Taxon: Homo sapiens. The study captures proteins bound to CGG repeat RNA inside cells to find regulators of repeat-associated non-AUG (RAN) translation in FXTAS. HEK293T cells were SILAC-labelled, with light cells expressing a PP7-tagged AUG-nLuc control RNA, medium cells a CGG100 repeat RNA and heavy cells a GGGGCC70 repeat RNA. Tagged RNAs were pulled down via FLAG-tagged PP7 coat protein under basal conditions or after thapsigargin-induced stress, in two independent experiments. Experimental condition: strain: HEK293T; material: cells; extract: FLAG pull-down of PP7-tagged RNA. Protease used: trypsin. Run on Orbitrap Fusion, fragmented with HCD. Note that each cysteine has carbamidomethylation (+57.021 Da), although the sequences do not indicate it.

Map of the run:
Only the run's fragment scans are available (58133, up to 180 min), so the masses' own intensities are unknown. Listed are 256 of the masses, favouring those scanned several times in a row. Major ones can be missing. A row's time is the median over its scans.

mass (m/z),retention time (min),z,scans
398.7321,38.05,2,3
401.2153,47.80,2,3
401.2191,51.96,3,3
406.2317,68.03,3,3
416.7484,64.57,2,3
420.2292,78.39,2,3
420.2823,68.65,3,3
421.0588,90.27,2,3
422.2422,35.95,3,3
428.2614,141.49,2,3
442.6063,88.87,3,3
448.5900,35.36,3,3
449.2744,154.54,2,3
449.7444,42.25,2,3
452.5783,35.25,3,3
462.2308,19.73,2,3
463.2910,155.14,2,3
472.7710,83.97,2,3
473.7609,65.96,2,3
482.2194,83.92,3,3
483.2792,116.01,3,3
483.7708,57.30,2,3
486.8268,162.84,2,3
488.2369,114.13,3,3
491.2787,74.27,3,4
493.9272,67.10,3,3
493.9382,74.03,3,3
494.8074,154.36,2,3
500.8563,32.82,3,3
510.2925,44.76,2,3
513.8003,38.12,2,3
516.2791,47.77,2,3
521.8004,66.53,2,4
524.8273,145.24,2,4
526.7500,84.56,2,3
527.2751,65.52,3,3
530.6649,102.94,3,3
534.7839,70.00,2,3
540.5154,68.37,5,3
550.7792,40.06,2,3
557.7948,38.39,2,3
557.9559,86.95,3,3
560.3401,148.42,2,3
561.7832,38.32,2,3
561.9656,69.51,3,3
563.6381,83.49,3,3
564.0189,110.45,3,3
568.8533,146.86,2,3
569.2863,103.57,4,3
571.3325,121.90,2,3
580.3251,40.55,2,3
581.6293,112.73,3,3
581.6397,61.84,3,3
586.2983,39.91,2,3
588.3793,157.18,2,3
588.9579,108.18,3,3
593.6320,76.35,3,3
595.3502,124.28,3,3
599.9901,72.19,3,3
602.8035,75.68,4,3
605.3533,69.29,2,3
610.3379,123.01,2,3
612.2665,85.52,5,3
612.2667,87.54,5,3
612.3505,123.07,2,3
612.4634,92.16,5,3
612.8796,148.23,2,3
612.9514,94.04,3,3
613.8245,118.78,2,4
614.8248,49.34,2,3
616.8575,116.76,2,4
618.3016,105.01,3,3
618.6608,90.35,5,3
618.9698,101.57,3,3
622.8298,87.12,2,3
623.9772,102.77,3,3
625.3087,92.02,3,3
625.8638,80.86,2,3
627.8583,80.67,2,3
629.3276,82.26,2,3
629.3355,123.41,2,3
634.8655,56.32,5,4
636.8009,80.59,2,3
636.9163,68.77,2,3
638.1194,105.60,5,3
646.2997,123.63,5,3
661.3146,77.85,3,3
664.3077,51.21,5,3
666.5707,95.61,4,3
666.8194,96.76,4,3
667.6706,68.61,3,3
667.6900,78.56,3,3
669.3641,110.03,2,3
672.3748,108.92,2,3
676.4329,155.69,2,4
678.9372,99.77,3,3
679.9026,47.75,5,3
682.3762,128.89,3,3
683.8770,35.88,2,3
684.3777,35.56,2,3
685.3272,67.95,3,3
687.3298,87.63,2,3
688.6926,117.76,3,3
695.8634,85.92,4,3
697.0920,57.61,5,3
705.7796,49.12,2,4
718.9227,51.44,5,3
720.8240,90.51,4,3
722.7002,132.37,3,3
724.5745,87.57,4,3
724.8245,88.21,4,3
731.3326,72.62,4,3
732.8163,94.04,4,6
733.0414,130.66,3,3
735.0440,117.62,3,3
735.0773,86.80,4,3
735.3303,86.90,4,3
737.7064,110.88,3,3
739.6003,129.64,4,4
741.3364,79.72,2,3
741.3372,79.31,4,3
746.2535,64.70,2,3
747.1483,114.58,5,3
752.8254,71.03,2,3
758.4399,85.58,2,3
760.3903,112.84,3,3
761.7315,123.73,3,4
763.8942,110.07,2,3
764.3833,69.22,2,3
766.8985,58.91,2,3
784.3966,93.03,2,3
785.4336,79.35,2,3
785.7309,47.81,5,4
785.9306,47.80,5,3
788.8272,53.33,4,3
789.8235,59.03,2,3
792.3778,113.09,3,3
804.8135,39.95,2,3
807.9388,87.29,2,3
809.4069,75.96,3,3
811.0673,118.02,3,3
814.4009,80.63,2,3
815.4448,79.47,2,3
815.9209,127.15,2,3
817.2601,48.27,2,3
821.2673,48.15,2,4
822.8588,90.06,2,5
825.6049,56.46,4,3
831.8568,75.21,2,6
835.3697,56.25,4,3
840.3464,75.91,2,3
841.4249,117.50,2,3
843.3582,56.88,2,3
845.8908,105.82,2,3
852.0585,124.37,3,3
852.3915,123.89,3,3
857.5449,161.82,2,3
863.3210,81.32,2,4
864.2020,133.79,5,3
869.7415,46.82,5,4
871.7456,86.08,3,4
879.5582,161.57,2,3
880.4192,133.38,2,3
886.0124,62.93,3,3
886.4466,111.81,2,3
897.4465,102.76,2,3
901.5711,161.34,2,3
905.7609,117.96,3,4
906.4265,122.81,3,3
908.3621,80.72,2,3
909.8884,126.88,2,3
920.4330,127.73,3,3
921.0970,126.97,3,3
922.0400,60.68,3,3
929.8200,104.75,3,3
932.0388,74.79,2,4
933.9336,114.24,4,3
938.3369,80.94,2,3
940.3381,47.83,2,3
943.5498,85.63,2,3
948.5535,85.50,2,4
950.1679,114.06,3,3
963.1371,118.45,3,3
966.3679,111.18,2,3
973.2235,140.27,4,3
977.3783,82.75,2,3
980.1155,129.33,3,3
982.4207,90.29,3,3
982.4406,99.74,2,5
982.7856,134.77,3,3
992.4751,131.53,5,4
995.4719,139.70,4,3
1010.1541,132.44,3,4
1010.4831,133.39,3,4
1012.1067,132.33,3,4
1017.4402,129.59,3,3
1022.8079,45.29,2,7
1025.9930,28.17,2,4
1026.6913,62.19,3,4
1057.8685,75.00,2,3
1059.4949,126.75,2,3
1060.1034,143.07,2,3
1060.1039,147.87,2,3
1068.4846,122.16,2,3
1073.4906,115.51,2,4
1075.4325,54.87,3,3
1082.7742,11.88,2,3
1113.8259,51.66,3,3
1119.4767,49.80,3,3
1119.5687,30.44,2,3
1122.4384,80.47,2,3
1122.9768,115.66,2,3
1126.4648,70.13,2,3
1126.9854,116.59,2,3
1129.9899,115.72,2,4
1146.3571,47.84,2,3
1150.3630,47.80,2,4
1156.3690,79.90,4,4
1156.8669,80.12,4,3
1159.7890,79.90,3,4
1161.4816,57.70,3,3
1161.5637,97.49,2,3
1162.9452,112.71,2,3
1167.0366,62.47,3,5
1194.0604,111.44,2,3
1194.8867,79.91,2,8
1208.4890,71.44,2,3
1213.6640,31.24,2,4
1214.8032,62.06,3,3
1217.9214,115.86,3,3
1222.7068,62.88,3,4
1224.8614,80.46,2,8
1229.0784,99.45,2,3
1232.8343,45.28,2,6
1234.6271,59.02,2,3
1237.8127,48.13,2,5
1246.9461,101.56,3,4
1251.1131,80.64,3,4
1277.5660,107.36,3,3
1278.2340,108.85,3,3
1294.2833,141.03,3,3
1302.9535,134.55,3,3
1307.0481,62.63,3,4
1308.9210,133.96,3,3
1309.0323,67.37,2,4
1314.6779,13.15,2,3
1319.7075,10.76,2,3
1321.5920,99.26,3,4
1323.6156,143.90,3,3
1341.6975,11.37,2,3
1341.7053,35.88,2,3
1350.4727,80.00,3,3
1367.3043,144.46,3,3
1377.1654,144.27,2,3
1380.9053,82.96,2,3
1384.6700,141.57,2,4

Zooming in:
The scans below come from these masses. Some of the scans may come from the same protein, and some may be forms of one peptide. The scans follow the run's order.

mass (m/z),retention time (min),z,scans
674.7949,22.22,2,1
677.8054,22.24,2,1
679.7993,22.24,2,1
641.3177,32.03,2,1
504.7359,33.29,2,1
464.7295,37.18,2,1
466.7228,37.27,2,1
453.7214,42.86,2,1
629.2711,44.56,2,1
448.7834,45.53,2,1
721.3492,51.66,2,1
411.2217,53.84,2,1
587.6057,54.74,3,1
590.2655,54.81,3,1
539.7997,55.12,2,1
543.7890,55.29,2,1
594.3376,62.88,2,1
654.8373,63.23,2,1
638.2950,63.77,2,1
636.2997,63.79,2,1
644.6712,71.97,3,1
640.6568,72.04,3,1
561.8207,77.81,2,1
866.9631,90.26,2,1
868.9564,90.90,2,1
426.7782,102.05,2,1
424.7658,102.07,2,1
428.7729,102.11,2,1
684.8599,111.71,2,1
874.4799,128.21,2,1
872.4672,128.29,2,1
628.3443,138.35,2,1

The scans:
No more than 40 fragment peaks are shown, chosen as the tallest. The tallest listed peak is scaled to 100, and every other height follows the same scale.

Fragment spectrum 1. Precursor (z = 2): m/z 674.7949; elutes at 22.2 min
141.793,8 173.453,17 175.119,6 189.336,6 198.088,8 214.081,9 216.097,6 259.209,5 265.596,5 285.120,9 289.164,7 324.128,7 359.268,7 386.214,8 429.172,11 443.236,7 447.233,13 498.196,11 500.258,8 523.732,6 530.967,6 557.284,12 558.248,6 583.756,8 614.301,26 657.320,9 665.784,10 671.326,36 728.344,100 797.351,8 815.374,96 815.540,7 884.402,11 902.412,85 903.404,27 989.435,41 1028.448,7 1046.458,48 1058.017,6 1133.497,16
Candidate: AGSSGSSSGGGGGGPGGR
Confidence: secure, 99%
Annotation:
175.119	y1
289.164	y3
386.214	y4
443.236	y5
500.258	y6
557.284	y7
614.301	y8
671.326	y9
728.344	y10
815.374	y11
902.412	y12
989.435	y13
1046.458	y14
523.732	y14²⁺
1133.497	y15
216.097	b3
797.351	y11-H2O
884.402	y12-H2O
1028.448	y14-H2O
558.248	y15-H2O²⁺
198.088	b3-H2O
285.120	b4-H2O
429.172	b6-H2O
665.784	precursor-H2O²⁺

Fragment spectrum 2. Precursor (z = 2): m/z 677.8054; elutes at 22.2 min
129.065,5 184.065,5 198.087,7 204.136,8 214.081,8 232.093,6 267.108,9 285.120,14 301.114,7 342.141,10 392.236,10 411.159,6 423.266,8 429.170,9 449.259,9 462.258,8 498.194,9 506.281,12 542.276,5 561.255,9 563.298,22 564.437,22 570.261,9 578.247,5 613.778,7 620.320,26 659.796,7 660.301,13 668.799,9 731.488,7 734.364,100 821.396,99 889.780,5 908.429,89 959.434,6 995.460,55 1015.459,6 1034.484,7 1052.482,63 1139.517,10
Against scan 1, the neutral mass is about 6.02 Da heavier. Moved by the same mass: scan 1's y4 to 392.236, y5 to 449.259, y6 to 506.281, y7 to 563.298, y8 to 620.320.
Candidate: AGSSGSSSGGGGGGPGGR[Label:13C(6)]
Confidence: secure, 99%
Annotation:
392.236	y4
449.259	y5
506.281	y6
563.298	y7
620.320	y8
734.364	y10
821.396	y11
908.429	y12
995.460	y13
1052.482	y14
1139.517	y15
570.261	y15²⁺
613.778	y16²⁺
129.065	b2
561.255	y15-H2O²⁺
198.087	b3-H2O
285.120	b4-H2O
342.141	b5-H2O
429.170	b6-H2O
668.799	precursor-H2O²⁺
214.081	GSS-H2O internal
232.093	GSS internal

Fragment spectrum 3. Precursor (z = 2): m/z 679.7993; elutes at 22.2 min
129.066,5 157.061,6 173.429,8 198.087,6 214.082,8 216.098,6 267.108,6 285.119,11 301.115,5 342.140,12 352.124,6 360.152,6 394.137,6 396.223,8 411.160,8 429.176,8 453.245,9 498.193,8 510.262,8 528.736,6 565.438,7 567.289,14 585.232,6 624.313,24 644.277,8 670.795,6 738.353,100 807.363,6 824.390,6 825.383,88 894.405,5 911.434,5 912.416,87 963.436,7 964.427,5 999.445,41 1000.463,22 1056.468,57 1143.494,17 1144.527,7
Compared with scan 1, this peptide measures about 10.01 Da heavier. The peaks in common include scan 1's b3. Moved by the same mass: that scan's y4 to 396.223, y5 to 453.245, y6 to 510.262, y7 to 567.289, y8 to 624.313.
Candidate: AGSSGSSSGGGGGGPGGR[Label:13C(6)15N(4)]
Confidence: secure, 99%
Annotation:
396.223	y4
453.245	y5
510.262	y6
567.289	y7
624.313	y8
738.353	y10
825.383	y11
912.416	y12
999.445	y13
1056.468	y14
528.736	y14²⁺
1143.494	y15
644.277	y17²⁺
129.066	b2
216.098	b3
360.152	b5
807.363	y11-H2O
894.405	y12-H2O
198.087	b3-H2O
285.119	b4-H2O
342.140	b5-H2O
429.176	b6-H2O
670.795	precursor-H2O²⁺

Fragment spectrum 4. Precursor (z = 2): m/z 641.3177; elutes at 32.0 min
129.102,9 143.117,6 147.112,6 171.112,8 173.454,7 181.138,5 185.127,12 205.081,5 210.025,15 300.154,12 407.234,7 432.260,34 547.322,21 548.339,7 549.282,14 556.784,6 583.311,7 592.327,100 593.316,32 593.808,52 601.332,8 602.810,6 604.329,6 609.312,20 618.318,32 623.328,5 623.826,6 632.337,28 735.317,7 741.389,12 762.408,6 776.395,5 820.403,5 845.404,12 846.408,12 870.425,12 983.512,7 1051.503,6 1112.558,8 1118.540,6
Candidate: GGGTGGPNHPPAPR[Label:13C(6)15N(4)]
Confidence: outside chance, 35%
Annotation:
185.127	y1
547.322	y5
735.317	b9
432.260	y4-H2O

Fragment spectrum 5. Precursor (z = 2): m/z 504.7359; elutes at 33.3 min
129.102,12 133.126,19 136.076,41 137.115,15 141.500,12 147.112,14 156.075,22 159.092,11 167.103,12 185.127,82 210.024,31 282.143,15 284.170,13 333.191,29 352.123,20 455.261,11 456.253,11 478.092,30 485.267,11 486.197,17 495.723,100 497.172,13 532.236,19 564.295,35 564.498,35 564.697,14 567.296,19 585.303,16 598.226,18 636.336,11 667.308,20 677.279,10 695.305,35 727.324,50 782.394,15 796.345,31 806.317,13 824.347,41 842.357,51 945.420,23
Candidate: R[Label:13C(6)15N(4)]DYSYER[Label:13C(6)15N(4)]
Confidence: secure, 99%
Annotation:
185.127	y1
727.324	y5
842.357	y6
282.143	b2
532.236	b4
695.305	b5
824.347	b6
677.279	b5-H2O
667.308	a5
796.345	a6
495.723	precursor-H2O²⁺
136.076	Imm-Y

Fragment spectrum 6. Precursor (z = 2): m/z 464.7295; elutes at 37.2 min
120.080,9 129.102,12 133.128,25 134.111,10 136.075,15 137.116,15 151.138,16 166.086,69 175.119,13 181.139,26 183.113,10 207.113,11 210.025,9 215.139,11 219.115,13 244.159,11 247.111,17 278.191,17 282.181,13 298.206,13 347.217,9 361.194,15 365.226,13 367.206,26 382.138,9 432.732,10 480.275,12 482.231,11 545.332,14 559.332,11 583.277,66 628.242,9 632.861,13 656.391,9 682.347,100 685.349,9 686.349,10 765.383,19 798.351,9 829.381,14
Candidate: VM[Oxidation]VTDADR[Label:13C(6)]
Confidence: secure, 99%
Annotation:
181.139	y1
367.206	y3
482.231	y4
583.277	y5
682.347	y6
829.381	y7
247.111	b2
765.383	y7-CH4SO
183.113	b2-CH4SO
282.181	b3-CH4SO
219.115	a2
432.732	precursor-CH4SO²⁺

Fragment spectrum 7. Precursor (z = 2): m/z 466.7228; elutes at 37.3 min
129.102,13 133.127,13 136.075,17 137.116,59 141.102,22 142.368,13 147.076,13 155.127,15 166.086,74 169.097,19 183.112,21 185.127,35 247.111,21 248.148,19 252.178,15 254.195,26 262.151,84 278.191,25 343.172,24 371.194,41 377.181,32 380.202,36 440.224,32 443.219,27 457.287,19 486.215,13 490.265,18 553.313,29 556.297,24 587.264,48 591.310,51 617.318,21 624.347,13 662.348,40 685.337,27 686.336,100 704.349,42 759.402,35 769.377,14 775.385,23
Compared with scan 6, the neutral mass is about 3.99 Da heavier. Shared peaks include scan 6's b2. Shifted by that mass: that scan's y1 to 185.127, y3 to 371.194, y4 to 486.215, y5 to 587.264, y6 to 686.336.
Candidate: VM[Oxidation]VTDADR[Label:13C(6)15N(4)]
Confidence: secure, 99%
Annotation:
185.127	y1
371.194	y3
486.215	y4
587.264	y5
686.336	y6
247.111	b2
183.112	b2-CH4SO

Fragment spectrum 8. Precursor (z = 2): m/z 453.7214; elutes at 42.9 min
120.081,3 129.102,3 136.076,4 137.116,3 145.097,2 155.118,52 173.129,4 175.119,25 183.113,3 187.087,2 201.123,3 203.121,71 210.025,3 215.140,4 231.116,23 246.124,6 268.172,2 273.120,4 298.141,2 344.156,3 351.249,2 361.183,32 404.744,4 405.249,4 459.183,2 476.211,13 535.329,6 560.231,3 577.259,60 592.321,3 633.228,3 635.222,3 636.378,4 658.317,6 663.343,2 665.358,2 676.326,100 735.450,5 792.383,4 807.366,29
Candidate: VMVTDADR
Confidence: secure, 99%
Annotation:
175.119	y1
361.183	y3
476.211	y4
577.259	y5
676.326	y6
807.366	y7
231.116	b2
273.120	y2-NH3
344.156	y3-NH3
459.183	y4-NH3
560.231	y5-NH3
658.317	y6-H2O
203.121	a2
173.129	VT-CO internal
183.113	VT-H2O internal
201.123	VT internal

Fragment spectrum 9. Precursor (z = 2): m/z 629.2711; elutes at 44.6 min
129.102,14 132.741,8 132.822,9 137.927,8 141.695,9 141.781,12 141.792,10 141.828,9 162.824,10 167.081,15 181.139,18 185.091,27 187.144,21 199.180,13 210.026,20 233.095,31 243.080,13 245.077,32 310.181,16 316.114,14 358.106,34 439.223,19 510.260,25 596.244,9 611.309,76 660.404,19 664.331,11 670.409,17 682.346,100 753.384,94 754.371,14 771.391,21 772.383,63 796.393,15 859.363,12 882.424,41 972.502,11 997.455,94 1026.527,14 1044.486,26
Candidate: EMDEAATAEER[Label:13C(6)]
Confidence: secure, 99%
Annotation:
181.139	y1
310.181	y2
439.223	y3
510.260	y4
611.309	y5
682.346	y6
753.384	y7
882.424	y8
997.455	y9
664.331	y6-H2O
243.080	b2-H2O
358.106	b3-H2O
233.095	a2
245.077	DE internal
316.114	DEA internal

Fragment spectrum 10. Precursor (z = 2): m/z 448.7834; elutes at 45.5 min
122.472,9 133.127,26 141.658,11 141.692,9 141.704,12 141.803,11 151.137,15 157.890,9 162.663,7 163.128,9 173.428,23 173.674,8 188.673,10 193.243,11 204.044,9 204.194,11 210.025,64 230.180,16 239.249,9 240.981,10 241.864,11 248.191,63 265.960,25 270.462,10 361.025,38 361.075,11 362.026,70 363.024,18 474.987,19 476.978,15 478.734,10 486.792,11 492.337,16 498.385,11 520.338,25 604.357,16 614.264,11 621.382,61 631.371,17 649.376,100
Candidate: R[Label:13C(6)]PFLEPK[Label:2H(4)]
Confidence: secure, 98%
Annotation:
151.137	y1
248.191	y2
520.338	b4
649.376	b5
133.127	y1-H2O
230.180	y2-H2O
631.371	b5-H2O
492.337	a4
621.382	a5

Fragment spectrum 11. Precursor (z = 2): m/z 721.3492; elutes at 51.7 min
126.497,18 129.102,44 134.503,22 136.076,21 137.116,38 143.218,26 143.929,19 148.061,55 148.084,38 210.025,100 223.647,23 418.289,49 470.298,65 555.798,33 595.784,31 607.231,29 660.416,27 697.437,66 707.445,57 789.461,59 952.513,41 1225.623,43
Candidate: SEGSEYEEIPK[Label:13C(6)15N(2)]R[Label:13C(6)15N(4)]
Confidence: favoured, 65%
Also possible: SEGSEYEELPK[Label:13C(6)15N(2)]R[Label:13C(6)15N(4)], outside chance, 20%
The sequence fits with Ile and with Leu.
Annotation for the leading candidate:
418.289	y3
660.416	y5
789.461	y6
952.513	y7
1225.623	y10
136.076	Imm-Y

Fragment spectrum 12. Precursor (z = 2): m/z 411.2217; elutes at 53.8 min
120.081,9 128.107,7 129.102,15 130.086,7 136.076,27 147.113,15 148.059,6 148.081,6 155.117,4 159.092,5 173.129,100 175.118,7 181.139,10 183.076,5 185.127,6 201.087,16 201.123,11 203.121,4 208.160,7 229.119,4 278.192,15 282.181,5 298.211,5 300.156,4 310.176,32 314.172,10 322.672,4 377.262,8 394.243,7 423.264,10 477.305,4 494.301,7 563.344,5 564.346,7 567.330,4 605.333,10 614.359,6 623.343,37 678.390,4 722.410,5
Candidate: GSNWVPR[Label:13C(6)]
Confidence: favoured, 75%
Annotation:
181.139	y1
278.192	y2
377.262	y3
563.344	y4
159.092	Imm-W

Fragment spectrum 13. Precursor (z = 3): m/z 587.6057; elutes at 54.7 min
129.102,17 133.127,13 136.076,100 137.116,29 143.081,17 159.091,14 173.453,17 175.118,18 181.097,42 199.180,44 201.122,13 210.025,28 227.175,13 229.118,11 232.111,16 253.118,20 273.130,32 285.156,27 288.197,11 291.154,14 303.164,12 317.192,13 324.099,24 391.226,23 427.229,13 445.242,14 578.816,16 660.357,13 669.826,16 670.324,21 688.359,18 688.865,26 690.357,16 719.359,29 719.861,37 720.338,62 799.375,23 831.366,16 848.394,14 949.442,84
Candidate: YCVEEEEK[Label:2H(4)]AAEMHK[Label:2H(4)]
Confidence: favoured, 65%
Annotation:
288.197	y2
690.357	y6
669.826	y11²⁺
719.359	y12²⁺
799.375	y13²⁺
324.099	b2
133.127	y1-H2O
136.076	Imm-Y
670.324	y11²⁺ M+1
719.861	y12²⁺ M+1

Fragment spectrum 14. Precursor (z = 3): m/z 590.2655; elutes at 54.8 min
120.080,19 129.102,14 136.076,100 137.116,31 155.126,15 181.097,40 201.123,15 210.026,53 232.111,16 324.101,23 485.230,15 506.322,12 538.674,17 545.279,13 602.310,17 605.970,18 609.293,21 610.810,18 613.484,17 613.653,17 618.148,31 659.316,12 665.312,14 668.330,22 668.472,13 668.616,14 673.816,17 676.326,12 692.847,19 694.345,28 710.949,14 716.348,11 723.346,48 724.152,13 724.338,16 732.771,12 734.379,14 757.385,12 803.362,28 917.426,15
Candidate: YCVEEEEK[Label:13C(6)15N(2)]AAEMHK[Label:13C(6)15N(2)]
Confidence: favoured, 80%
Annotation:
155.126	y1
694.345	y6
609.293	y10²⁺
673.816	y11²⁺
723.346	y12²⁺
803.362	y13²⁺
324.101	b2
137.116	y1-H2O
676.326	y6-H2O
665.312	y11-NH3²⁺
136.076	Imm-Y

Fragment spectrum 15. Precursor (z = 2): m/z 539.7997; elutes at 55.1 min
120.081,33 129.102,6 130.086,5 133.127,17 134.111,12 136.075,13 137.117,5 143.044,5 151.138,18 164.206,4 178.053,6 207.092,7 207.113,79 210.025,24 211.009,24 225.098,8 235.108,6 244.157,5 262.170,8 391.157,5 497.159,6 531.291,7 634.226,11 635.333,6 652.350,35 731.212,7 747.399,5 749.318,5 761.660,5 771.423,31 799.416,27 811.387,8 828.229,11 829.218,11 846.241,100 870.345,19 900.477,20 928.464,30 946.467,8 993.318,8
Candidate: VR[Label:13C(6)]EFNFEK[Label:2H(4)]
Confidence: uncertain, 60%
Annotation:
151.138	y1
652.350	b5
799.416	b6
928.464	b7
133.127	y1-H2O
134.111	y1-NH3
262.170	y2-H2O
635.333	b5-NH3
771.423	a6
531.291	precursor-NH3²⁺
120.081	Imm-F

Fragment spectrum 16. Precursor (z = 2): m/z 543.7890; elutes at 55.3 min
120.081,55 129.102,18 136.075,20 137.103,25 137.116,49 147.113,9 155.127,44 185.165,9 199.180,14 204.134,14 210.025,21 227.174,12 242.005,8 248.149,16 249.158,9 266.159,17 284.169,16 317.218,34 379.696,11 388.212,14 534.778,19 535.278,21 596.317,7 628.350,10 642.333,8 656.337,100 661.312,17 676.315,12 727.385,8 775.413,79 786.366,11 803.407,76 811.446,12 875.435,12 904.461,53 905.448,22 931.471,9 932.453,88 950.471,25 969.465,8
Candidate: VR[Label:13C(6)15N(4)]EFNFEK[Label:13C(6)15N(2)]
Confidence: uncertain, 50%
Annotation:
155.127	y1
284.169	y2
656.337	b5
803.407	b6
932.453	b7
137.116	y1-H2O
266.159	y2-H2O
249.158	b2-NH3
775.413	a6
534.778	precursor-H2O²⁺
535.278	precursor-NH3²⁺
120.081	Imm-F

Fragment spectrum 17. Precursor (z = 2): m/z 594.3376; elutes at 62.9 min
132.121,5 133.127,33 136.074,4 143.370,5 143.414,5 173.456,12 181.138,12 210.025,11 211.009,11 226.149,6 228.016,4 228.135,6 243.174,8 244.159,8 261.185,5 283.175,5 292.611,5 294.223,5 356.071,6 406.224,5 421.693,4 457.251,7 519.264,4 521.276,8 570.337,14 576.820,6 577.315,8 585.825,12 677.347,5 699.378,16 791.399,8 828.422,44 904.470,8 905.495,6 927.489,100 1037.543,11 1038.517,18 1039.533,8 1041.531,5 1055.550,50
Candidate: K[Label:2H(4)]QVEELFER[Label:13C(6)]
Confidence: secure, 99%
Annotation:
181.138	y1
457.251	y3
570.337	y4
699.378	y5
828.422	y6
927.489	y7
1055.550	y8
261.185	b2
1037.543	y8-H2O
1038.517	y8-NH3
243.174	b2-H2O
244.159	b2-NH3
585.825	precursor-NH3²⁺
228.135	QV internal

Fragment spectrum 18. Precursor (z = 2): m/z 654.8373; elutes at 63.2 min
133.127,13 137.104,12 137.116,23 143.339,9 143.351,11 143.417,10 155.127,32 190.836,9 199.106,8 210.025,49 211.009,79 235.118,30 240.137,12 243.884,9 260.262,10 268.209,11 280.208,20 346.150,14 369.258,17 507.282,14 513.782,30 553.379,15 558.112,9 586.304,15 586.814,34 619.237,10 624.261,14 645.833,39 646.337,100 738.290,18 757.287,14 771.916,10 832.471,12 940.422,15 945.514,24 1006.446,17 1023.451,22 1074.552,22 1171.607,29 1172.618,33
Candidate: HPENYDLATLK[Label:13C(6)15N(2)]
Confidence: secure, 99%
Annotation:
155.127	y1
268.209	y2
369.258	y3
553.379	y5
945.514	y8
1074.552	y9
1171.607	y10
586.304	y10²⁺
235.118	b2
940.422	b8
137.116	y1-H2O
346.150	b3-H2O
738.290	b6-H2O
1023.451	b9-H2O
645.833	precursor-H2O²⁺
619.237	PENYD internal
1172.618	y10 M+1

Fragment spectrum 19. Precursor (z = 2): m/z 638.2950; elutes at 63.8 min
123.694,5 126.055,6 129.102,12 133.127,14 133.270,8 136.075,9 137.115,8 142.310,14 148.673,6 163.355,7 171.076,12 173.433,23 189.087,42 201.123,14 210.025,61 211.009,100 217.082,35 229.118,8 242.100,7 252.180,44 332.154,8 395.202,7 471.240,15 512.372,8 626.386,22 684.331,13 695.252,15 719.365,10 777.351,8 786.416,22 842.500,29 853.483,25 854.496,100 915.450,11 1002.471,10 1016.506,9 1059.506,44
Candidate: SEGSEYEEIPK[Label:13C(6)15N(2)]
Confidence: favoured, 75%
Also possible: SEGSEYEELPK[Label:13C(6)15N(2)], outside chance, 25%
The sequence fits with Ile and with Leu.
Annotation for the leading candidate:
252.180	y2
786.416	y6
915.450	y7
1002.471	y8
1059.506	y9
217.082	b2
137.115	y1-H2O
189.087	a2
136.075	Imm-Y

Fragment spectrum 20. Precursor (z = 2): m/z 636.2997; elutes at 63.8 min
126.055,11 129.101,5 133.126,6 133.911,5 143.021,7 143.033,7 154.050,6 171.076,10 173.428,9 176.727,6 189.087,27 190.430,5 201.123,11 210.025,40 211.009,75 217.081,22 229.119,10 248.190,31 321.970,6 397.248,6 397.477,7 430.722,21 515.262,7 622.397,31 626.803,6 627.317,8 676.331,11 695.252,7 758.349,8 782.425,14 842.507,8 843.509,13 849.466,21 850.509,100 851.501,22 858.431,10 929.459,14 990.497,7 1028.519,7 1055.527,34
Candidate: SEGSEYEEIPK[Label:2H(4)]
Confidence: uncertain, 40%
Also possible: SEGSEYEELPK[Label:2H(4)], outside chance, 10%
The sequence fits with Ile and with Leu.
Annotation for the leading candidate:
248.190	y2
782.425	y6
1055.527	y9
217.081	b2
133.126	y1-H2O
189.087	a2

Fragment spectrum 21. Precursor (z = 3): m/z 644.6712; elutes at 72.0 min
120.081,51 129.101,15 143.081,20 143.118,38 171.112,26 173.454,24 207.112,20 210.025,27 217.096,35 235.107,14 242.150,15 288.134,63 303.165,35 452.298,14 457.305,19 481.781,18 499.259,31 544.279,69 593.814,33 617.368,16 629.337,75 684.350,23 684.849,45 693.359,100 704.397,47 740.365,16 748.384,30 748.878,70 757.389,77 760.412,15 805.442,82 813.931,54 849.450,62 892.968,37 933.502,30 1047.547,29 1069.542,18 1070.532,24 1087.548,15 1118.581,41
Candidate: FSALQQAVPTESTDNR[Label:13C(6)]R[Label:13C(6)]
Confidence: secure, 99%
Annotation:
457.305	y3
760.412	y6
1087.548	y9
544.279	y9²⁺
593.814	y10²⁺
629.337	y11²⁺
693.359	y12²⁺
757.389	y13²⁺
813.931	y14²⁺
849.450	y15²⁺
892.968	y16²⁺
235.107	b2
1069.542	y9-H2O
1070.532	y9-NH3
684.350	y12-H2O²⁺
684.849	y12-NH3²⁺
748.384	y13-H2O²⁺
748.878	y13-NH3²⁺
217.096	b2-H2O
288.134	b3-H2O
207.112	a2
143.118	AV-CO internal
171.112	AV internal
242.150	LQ internal
120.081	Imm-F

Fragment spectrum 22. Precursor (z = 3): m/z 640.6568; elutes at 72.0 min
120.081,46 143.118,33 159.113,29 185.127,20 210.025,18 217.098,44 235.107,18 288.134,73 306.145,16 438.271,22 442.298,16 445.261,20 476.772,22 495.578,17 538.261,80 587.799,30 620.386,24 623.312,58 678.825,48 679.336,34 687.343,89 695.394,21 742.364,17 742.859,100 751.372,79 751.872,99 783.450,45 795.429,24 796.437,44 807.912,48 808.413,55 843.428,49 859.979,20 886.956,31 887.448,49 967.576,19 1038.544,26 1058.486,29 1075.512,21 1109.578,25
Relative to scan 21, this peptide measures about 12.04 Da lighter. The peaks in common include scan 21's b2. Shifted by that mass, divided by the ion's charge: that scan's y3 to 445.261, y9 to 1075.512, y9²⁺ to 538.261, y10²⁺ to 587.799, y11²⁺ to 623.312.
Candidate: FSALQQAVPTESTDNRR
Confidence: secure, 99%
Annotation:
445.261	y3
1075.512	y9
538.261	y9²⁺
587.799	y10²⁺
623.312	y11²⁺
687.343	y12²⁺
751.372	y13²⁺
807.912	y14²⁺
843.428	y15²⁺
886.956	y16²⁺
235.107	b2
306.145	b3
1058.486	y9-NH3
678.825	y12-NH3²⁺
742.364	y13-H2O²⁺
742.859	y13-NH3²⁺
217.098	b2-H2O
288.134	b3-H2O
185.127	AL internal
120.081	Imm-F
751.872	y13²⁺ M+1
808.413	y14²⁺ M+1

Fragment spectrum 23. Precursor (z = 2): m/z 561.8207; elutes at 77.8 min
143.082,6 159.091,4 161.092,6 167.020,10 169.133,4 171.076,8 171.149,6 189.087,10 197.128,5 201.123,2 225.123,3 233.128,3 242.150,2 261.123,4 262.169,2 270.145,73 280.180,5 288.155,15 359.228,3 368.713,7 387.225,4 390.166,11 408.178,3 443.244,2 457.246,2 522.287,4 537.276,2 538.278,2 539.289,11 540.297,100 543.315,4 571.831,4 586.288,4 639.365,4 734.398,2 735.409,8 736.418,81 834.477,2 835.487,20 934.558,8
Candidate: STVVPVPYEK[Label:2H(4)]
Confidence: secure, 99%
Annotation:
280.180	y2
443.244	y3
540.297	y4
639.365	y5
736.418	y6
368.713	y6²⁺
835.487	y7
934.558	y8
189.087	b2
288.155	b3
387.225	b4
262.169	y2-H2O
522.287	y4-H2O
171.076	b2-H2O
270.145	b3-H2O
161.092	a2
359.228	a4
169.133	VP-CO internal
197.128	VP internal
201.123	TV internal
233.128	PY-CO internal
261.123	PY internal
390.166	PYE internal
457.246	PVPY internal
586.288	PVPYE internal

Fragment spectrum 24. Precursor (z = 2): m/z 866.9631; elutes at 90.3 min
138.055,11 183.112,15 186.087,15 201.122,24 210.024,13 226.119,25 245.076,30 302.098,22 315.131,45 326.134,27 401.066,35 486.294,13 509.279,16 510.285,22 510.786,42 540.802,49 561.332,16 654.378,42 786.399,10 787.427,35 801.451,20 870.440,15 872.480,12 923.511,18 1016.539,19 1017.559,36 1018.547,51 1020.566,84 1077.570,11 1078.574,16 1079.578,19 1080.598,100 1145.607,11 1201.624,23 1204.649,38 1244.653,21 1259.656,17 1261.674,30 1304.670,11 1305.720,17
Candidate: ANELPQPPVPEPANAGK[Label:2H(4)]
Confidence: probable, 85%
Annotation:
561.332	y6
787.427	y8
1080.598	y11
540.802	y11²⁺
1305.720	y13
186.087	b2
315.131	b3

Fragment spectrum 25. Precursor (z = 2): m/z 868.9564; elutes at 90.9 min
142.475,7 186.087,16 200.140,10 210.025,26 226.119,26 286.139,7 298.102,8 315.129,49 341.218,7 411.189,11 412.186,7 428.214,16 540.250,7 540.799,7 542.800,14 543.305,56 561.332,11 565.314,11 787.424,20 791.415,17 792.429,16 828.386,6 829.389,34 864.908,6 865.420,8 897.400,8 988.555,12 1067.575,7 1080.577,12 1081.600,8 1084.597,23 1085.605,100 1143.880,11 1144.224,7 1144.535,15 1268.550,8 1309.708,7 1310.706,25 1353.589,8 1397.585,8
Relative to scan 24, the neutral mass is about 3.99 Da heavier. Recurring here: that scan's b2 and b3. Moved by the same mass, divided by the ion's charge: that scan's y6 to 565.314, y8 to 791.415, y11 to 1084.597, y11²⁺ to 542.800, y13 to 1309.708.
Candidate: ANELPQPPVPEPANAGK[Label:13C(6)15N(2)]
Confidence: probable, 90%
Annotation:
565.314	y6
791.415	y8
1084.597	y11
542.800	y11²⁺
1309.708	y13
186.087	b2
315.129	b3
428.214	b4
1067.575	y11-NH3
298.102	b3-NH3
411.189	b4-NH3
412.186	EPAN internal

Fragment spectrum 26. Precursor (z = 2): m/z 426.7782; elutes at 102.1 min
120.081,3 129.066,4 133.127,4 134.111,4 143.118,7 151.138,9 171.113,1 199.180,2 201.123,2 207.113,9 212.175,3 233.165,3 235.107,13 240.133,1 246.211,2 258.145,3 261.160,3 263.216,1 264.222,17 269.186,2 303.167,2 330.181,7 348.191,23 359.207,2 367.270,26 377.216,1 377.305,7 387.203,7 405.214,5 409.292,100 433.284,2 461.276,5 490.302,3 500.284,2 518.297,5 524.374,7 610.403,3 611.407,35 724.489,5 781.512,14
Candidate: AGISFIIK[Label:2H(4)]
Confidence: secure, 99%
Annotation:
151.138	y1
264.222	y2
377.305	y3
524.374	y4
611.407	y5
724.489	y6
781.512	y7
129.066	b2
133.127	y1-H2O
134.111	y1-NH3
246.211	y2-H2O
240.133	GIS-H2O internal
258.145	GIS internal
330.181	ISF-H2O internal
348.191	ISF internal
405.214	GISF internal
461.276	ISFI internal
120.081	Imm-F

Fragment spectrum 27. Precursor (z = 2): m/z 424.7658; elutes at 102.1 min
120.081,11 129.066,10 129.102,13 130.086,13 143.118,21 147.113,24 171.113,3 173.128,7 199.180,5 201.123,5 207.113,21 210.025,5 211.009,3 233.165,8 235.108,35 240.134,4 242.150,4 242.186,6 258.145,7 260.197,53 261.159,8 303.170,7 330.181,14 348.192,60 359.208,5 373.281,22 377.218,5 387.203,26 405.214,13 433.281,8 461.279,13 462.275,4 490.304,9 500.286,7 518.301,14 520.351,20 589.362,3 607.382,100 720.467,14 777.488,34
Compared with scan 26, the neutral mass is about 4.02 Da lighter. Shared peaks include that scan's b2. Moved by the same mass: scan 26's y1 to 147.113, y2 to 260.197, y3 to 373.281, y4 to 520.351, y5 to 607.382.
Candidate: AGISFIIK
Confidence: secure, 99%
Annotation:
147.113	y1
260.197	y2
373.281	y3
520.351	y4
607.382	y5
720.467	y6
777.488	y7
129.066	b2
242.150	b3
129.102	y1-H2O
130.086	y1-NH3
242.186	y2-H2O
143.118	GI-CO internal
171.113	GI internal
173.128	IS-CO internal
201.123	IS internal
207.113	SF-CO internal
233.165	FI-CO internal
235.108	SF internal
240.134	GIS-H2O internal
258.145	GIS internal
261.159	FI internal
330.181	ISF-H2O internal
348.192	ISF internal
405.214	GISF internal
461.279	ISFI internal
120.081	Imm-F

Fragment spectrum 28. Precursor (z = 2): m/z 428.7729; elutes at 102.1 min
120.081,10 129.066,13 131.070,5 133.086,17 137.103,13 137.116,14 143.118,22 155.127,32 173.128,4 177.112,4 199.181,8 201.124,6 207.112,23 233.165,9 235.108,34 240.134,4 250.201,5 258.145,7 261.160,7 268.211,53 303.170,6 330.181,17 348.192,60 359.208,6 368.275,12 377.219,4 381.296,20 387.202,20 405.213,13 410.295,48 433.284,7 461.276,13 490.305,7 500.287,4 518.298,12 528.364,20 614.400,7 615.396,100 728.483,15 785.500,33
Against scan 27, the neutral mass is about 8.01 Da heavier. Recurring here: that scan's b2. Shifted by that mass: that scan's y1 to 155.127, y2 to 268.211, y3 to 381.296, y4 to 528.364, y5 to 615.396.
Candidate: AGISFIIK[Label:13C(6)15N(2)]
Confidence: secure, 99%
Annotation:
155.127	y1
268.211	y2
381.296	y3
528.364	y4
615.396	y5
728.483	y6
785.500	y7
129.066	b2
137.116	y1-H2O
250.201	y2-H2O
173.128	IS-CO internal
201.124	IS internal
207.112	SF-CO internal
233.165	FI-CO internal
235.108	SF internal
240.134	GIS-H2O internal
258.145	GIS internal
261.160	FI internal
330.181	ISF-H2O internal
348.192	ISF internal
405.213	GISF internal
461.276	ISFI internal
120.081	Imm-F

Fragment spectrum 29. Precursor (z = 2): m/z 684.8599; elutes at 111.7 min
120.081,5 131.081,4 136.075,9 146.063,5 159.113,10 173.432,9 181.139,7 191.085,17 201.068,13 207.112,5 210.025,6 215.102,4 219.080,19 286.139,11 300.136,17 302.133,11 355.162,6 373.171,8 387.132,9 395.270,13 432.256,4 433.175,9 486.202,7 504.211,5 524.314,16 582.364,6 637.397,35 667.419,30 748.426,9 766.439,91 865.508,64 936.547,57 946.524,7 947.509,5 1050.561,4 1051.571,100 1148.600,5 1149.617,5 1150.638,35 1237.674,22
Candidate: MSVDAVEIETLR[Label:13C(6)]
Confidence: secure, 99%
Annotation:
181.139	y1
395.270	y3
524.314	y4
637.397	y5
766.439	y6
865.508	y7
936.547	y8
1051.571	y9
1150.638	y10
1237.674	y11
219.080	b2
433.175	b4
504.211	b5
748.426	y6-H2O
201.068	b2-H2O
300.136	b3-H2O
486.202	b5-H2O
191.085	a2
215.102	VD internal
286.139	VDA internal
302.133	SVD internal
373.171	SVDA internal

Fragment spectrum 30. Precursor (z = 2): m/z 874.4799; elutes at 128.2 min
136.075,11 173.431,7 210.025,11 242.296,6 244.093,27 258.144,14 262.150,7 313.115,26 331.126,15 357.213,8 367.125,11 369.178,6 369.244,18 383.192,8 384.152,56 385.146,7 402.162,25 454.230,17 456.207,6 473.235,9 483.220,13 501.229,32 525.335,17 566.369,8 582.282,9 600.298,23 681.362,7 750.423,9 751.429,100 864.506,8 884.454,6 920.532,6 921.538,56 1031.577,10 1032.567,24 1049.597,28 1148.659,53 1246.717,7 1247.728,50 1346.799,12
Candidate: DQSAVVVQGLPEGVAFK[Label:2H(4)]
Confidence: secure, 99%
Annotation:
369.244	y3
525.335	y5
751.429	y7
864.506	y8
921.538	y9
1049.597	y10
1148.659	y11
1247.728	y12
1346.799	y13
244.093	b2
331.126	b3
402.162	b4
501.229	b5
600.298	b6
884.454	b9
1031.577	y10-H2O
1032.567	y10-NH3
313.115	b3-H2O
384.152	b4-H2O
483.220	b5-H2O
582.282	b6-H2O
681.362	b7-H2O
473.235	a5
258.144	SAV internal
357.213	SAVV internal
383.192	PEGV internal
454.230	PEGVA internal

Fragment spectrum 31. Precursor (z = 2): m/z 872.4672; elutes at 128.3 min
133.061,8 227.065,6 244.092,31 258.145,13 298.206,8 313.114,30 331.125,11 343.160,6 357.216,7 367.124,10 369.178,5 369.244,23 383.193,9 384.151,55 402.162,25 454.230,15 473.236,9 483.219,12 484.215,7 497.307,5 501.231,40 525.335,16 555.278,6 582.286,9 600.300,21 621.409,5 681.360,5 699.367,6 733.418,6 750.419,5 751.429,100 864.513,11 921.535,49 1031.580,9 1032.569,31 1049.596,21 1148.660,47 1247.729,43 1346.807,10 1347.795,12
Compared with scan 30, this peptide measures about 4.03 Da lighter. The peaks in common include that scan's b2, b3, b4, b5 and b6.
Candidate: DQSAVVVQGLPEGVAFK
Confidence: probable, 90%
Annotation:
244.092	b2
331.125	b3
402.162	b4
501.231	b5
600.300	b6
699.367	b7
227.065	b2-NH3
313.114	b3-H2O
384.151	b4-H2O
483.219	b5-H2O
582.286	b6-H2O
681.360	b7-H2O
473.236	a5
258.145	SAV internal
357.216	SAVV internal
383.193	PEGV internal
454.230	PEGVA internal

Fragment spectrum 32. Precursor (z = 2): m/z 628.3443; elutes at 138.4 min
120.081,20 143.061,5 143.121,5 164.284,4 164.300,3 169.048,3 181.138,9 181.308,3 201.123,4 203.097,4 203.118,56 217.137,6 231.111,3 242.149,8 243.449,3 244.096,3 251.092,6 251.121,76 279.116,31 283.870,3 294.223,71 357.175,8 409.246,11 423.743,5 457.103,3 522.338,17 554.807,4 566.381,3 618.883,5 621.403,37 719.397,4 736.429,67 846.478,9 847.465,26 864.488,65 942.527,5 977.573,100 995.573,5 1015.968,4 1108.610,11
Candidate: FMLQDVLDLR[Label:13C(6)]
Confidence: probable, 90%
Also possible: FMLQDVIDLR[Label:13C(6)], outside chance, 5%
The sequence fits with Ile and with Leu.
Annotation for the leading candidate:
181.138	y1
294.223	y2
409.246	y3
522.338	y4
621.403	y5
736.429	y6
864.488	y7
977.573	y8
1108.610	y9
554.807	y9²⁺
279.116	b2
719.397	y6-NH3
846.478	y7-H2O
847.465	y7-NH3
423.743	y7-H2O²⁺
251.121	a2
242.149	LQ internal
357.175	LQD internal
120.081	Imm-F

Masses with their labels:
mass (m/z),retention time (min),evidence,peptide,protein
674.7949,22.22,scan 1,AGSSGSSSGGGGGGPGGR,PRRC2A
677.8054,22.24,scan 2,AGSSGSSSGGGGGGPGGR[Label:13C(6)],PRRC2A
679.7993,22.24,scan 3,AGSSGSSSGGGGGGPGGR[Label:13C(6)15N(4)],PRRC2A
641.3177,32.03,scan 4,GGGTGGPNHPPAPR[Label:13C(6)15N(4)] (only a guess),"PRRC2A, if the peptide is right"
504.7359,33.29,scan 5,R[Label:13C(6)15N(4)]DYSYER[Label:13C(6)15N(4)],PRRC2A
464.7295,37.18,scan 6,VM[Oxidation]VTDADR[Label:13C(6)],GTF2I
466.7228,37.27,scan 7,VM[Oxidation]VTDADR[Label:13C(6)15N(4)],GTF2I
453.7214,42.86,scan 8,VMVTDADR,GTF2I
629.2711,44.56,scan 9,EMDEAATAEER[Label:13C(6)],EIF4G1
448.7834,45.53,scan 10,R[Label:13C(6)]PFLEPK[Label:2H(4)],GTF2I
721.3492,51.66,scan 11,SEGSEYEEIPK[Label:13C(6)15N(2)]R[Label:13C(6)15N(4)] (I or L uncertain),PRRC2A (or a close relative)
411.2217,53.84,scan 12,GSNWVPR[Label:13C(6)] (uncertain),"EIF4G1, if the peptide is right"
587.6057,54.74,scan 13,YCVEEEEK[Label:2H(4)]AAEMHK[Label:2H(4)] (uncertain),"GTF2I, if the peptide is right"
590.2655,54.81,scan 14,YCVEEEEK[Label:13C(6)15N(2)]AAEMHK[Label:13C(6)15N(2)] (uncertain),"GTF2I, if the peptide is right"
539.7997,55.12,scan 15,VR[Label:13C(6)]EFNFEK[Label:2H(4)] (uncertain),"GTF2I, if the peptide is right"
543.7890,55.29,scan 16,VR[Label:13C(6)15N(4)]EFNFEK[Label:13C(6)15N(2)] (uncertain),"GTF2I, if the peptide is right"
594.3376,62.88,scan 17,K[Label:2H(4)]QVEELFER[Label:13C(6)],GTF2I
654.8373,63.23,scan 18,HPENYDLATLK[Label:13C(6)15N(2)],GTF2I (or a close relative)
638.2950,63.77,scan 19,SEGSEYEEIPK[Label:13C(6)15N(2)] (I or L uncertain),PRRC2A (or a close relative)
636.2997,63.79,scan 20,SEGSEYEEIPK[Label:2H(4)] (only a guess),"PRRC2A (or a close relative), if the peptide is right"
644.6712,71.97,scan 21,FSALQQAVPTESTDNR[Label:13C(6)]R[Label:13C(6)],EIF4G1
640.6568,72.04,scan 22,FSALQQAVPTESTDNRR,EIF4G1
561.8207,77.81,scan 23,STVVPVPYEK[Label:2H(4)],GTF2I
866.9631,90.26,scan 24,ANELPQPPVPEPANAGK[Label:2H(4)],GTF2I
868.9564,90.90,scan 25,ANELPQPPVPEPANAGK[Label:13C(6)15N(2)],GTF2I
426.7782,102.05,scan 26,AGISFIIK[Label:2H(4)],GTF2I
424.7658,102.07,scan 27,AGISFIIK,GTF2I
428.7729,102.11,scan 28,AGISFIIK[Label:13C(6)15N(2)],GTF2I
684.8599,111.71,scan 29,MSVDAVEIETLR[Label:13C(6)],GTF2I
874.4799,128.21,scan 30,DQSAVVVQGLPEGVAFK[Label:2H(4)],GTF2I
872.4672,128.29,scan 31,DQSAVVVQGLPEGVAFK,GTF2I
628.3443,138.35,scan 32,FMLQDVLDLR[Label:13C(6)],EIF4G1 (or a close relative)

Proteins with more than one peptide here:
- Scans 1, 2, 3, 5, 11 and 19: 4 peptides of Protein PRRC2A (PRRC2A, P48634). These scans cover residues 1011-1017, 1089-1100 and 1405-1422 of its 2157 residues. 2 of the peptides could also come from a close relative. Scans 4 and 20 may belong here too.
- Scans 6, 7, 8, 10, 17, 18, 23, 24, 25, 26, 27, 28, 29, 30 and 31: 9 peptides of General transcription factor II-I (GTF2I, P78347). These scans cover residues 102-113, 131-140, 144-171, 178-192, 199-206, 327-343 and 363-371 of its 998 residues. 1 of the peptides could also come from a close relative. Scans 13, 14, 15 and 16 may belong here too.
- Scans 9, 21, 22 and 32: 3 peptides of Eukaryotic translation initiation factor 4 gamma 1 (EIF4G1, Q04637). These scans cover residues 867-877, 977-986 and 1123-1139 of its 1599 residues. 1 of the peptides could also come from a close relative. Scan 12 may belong here too.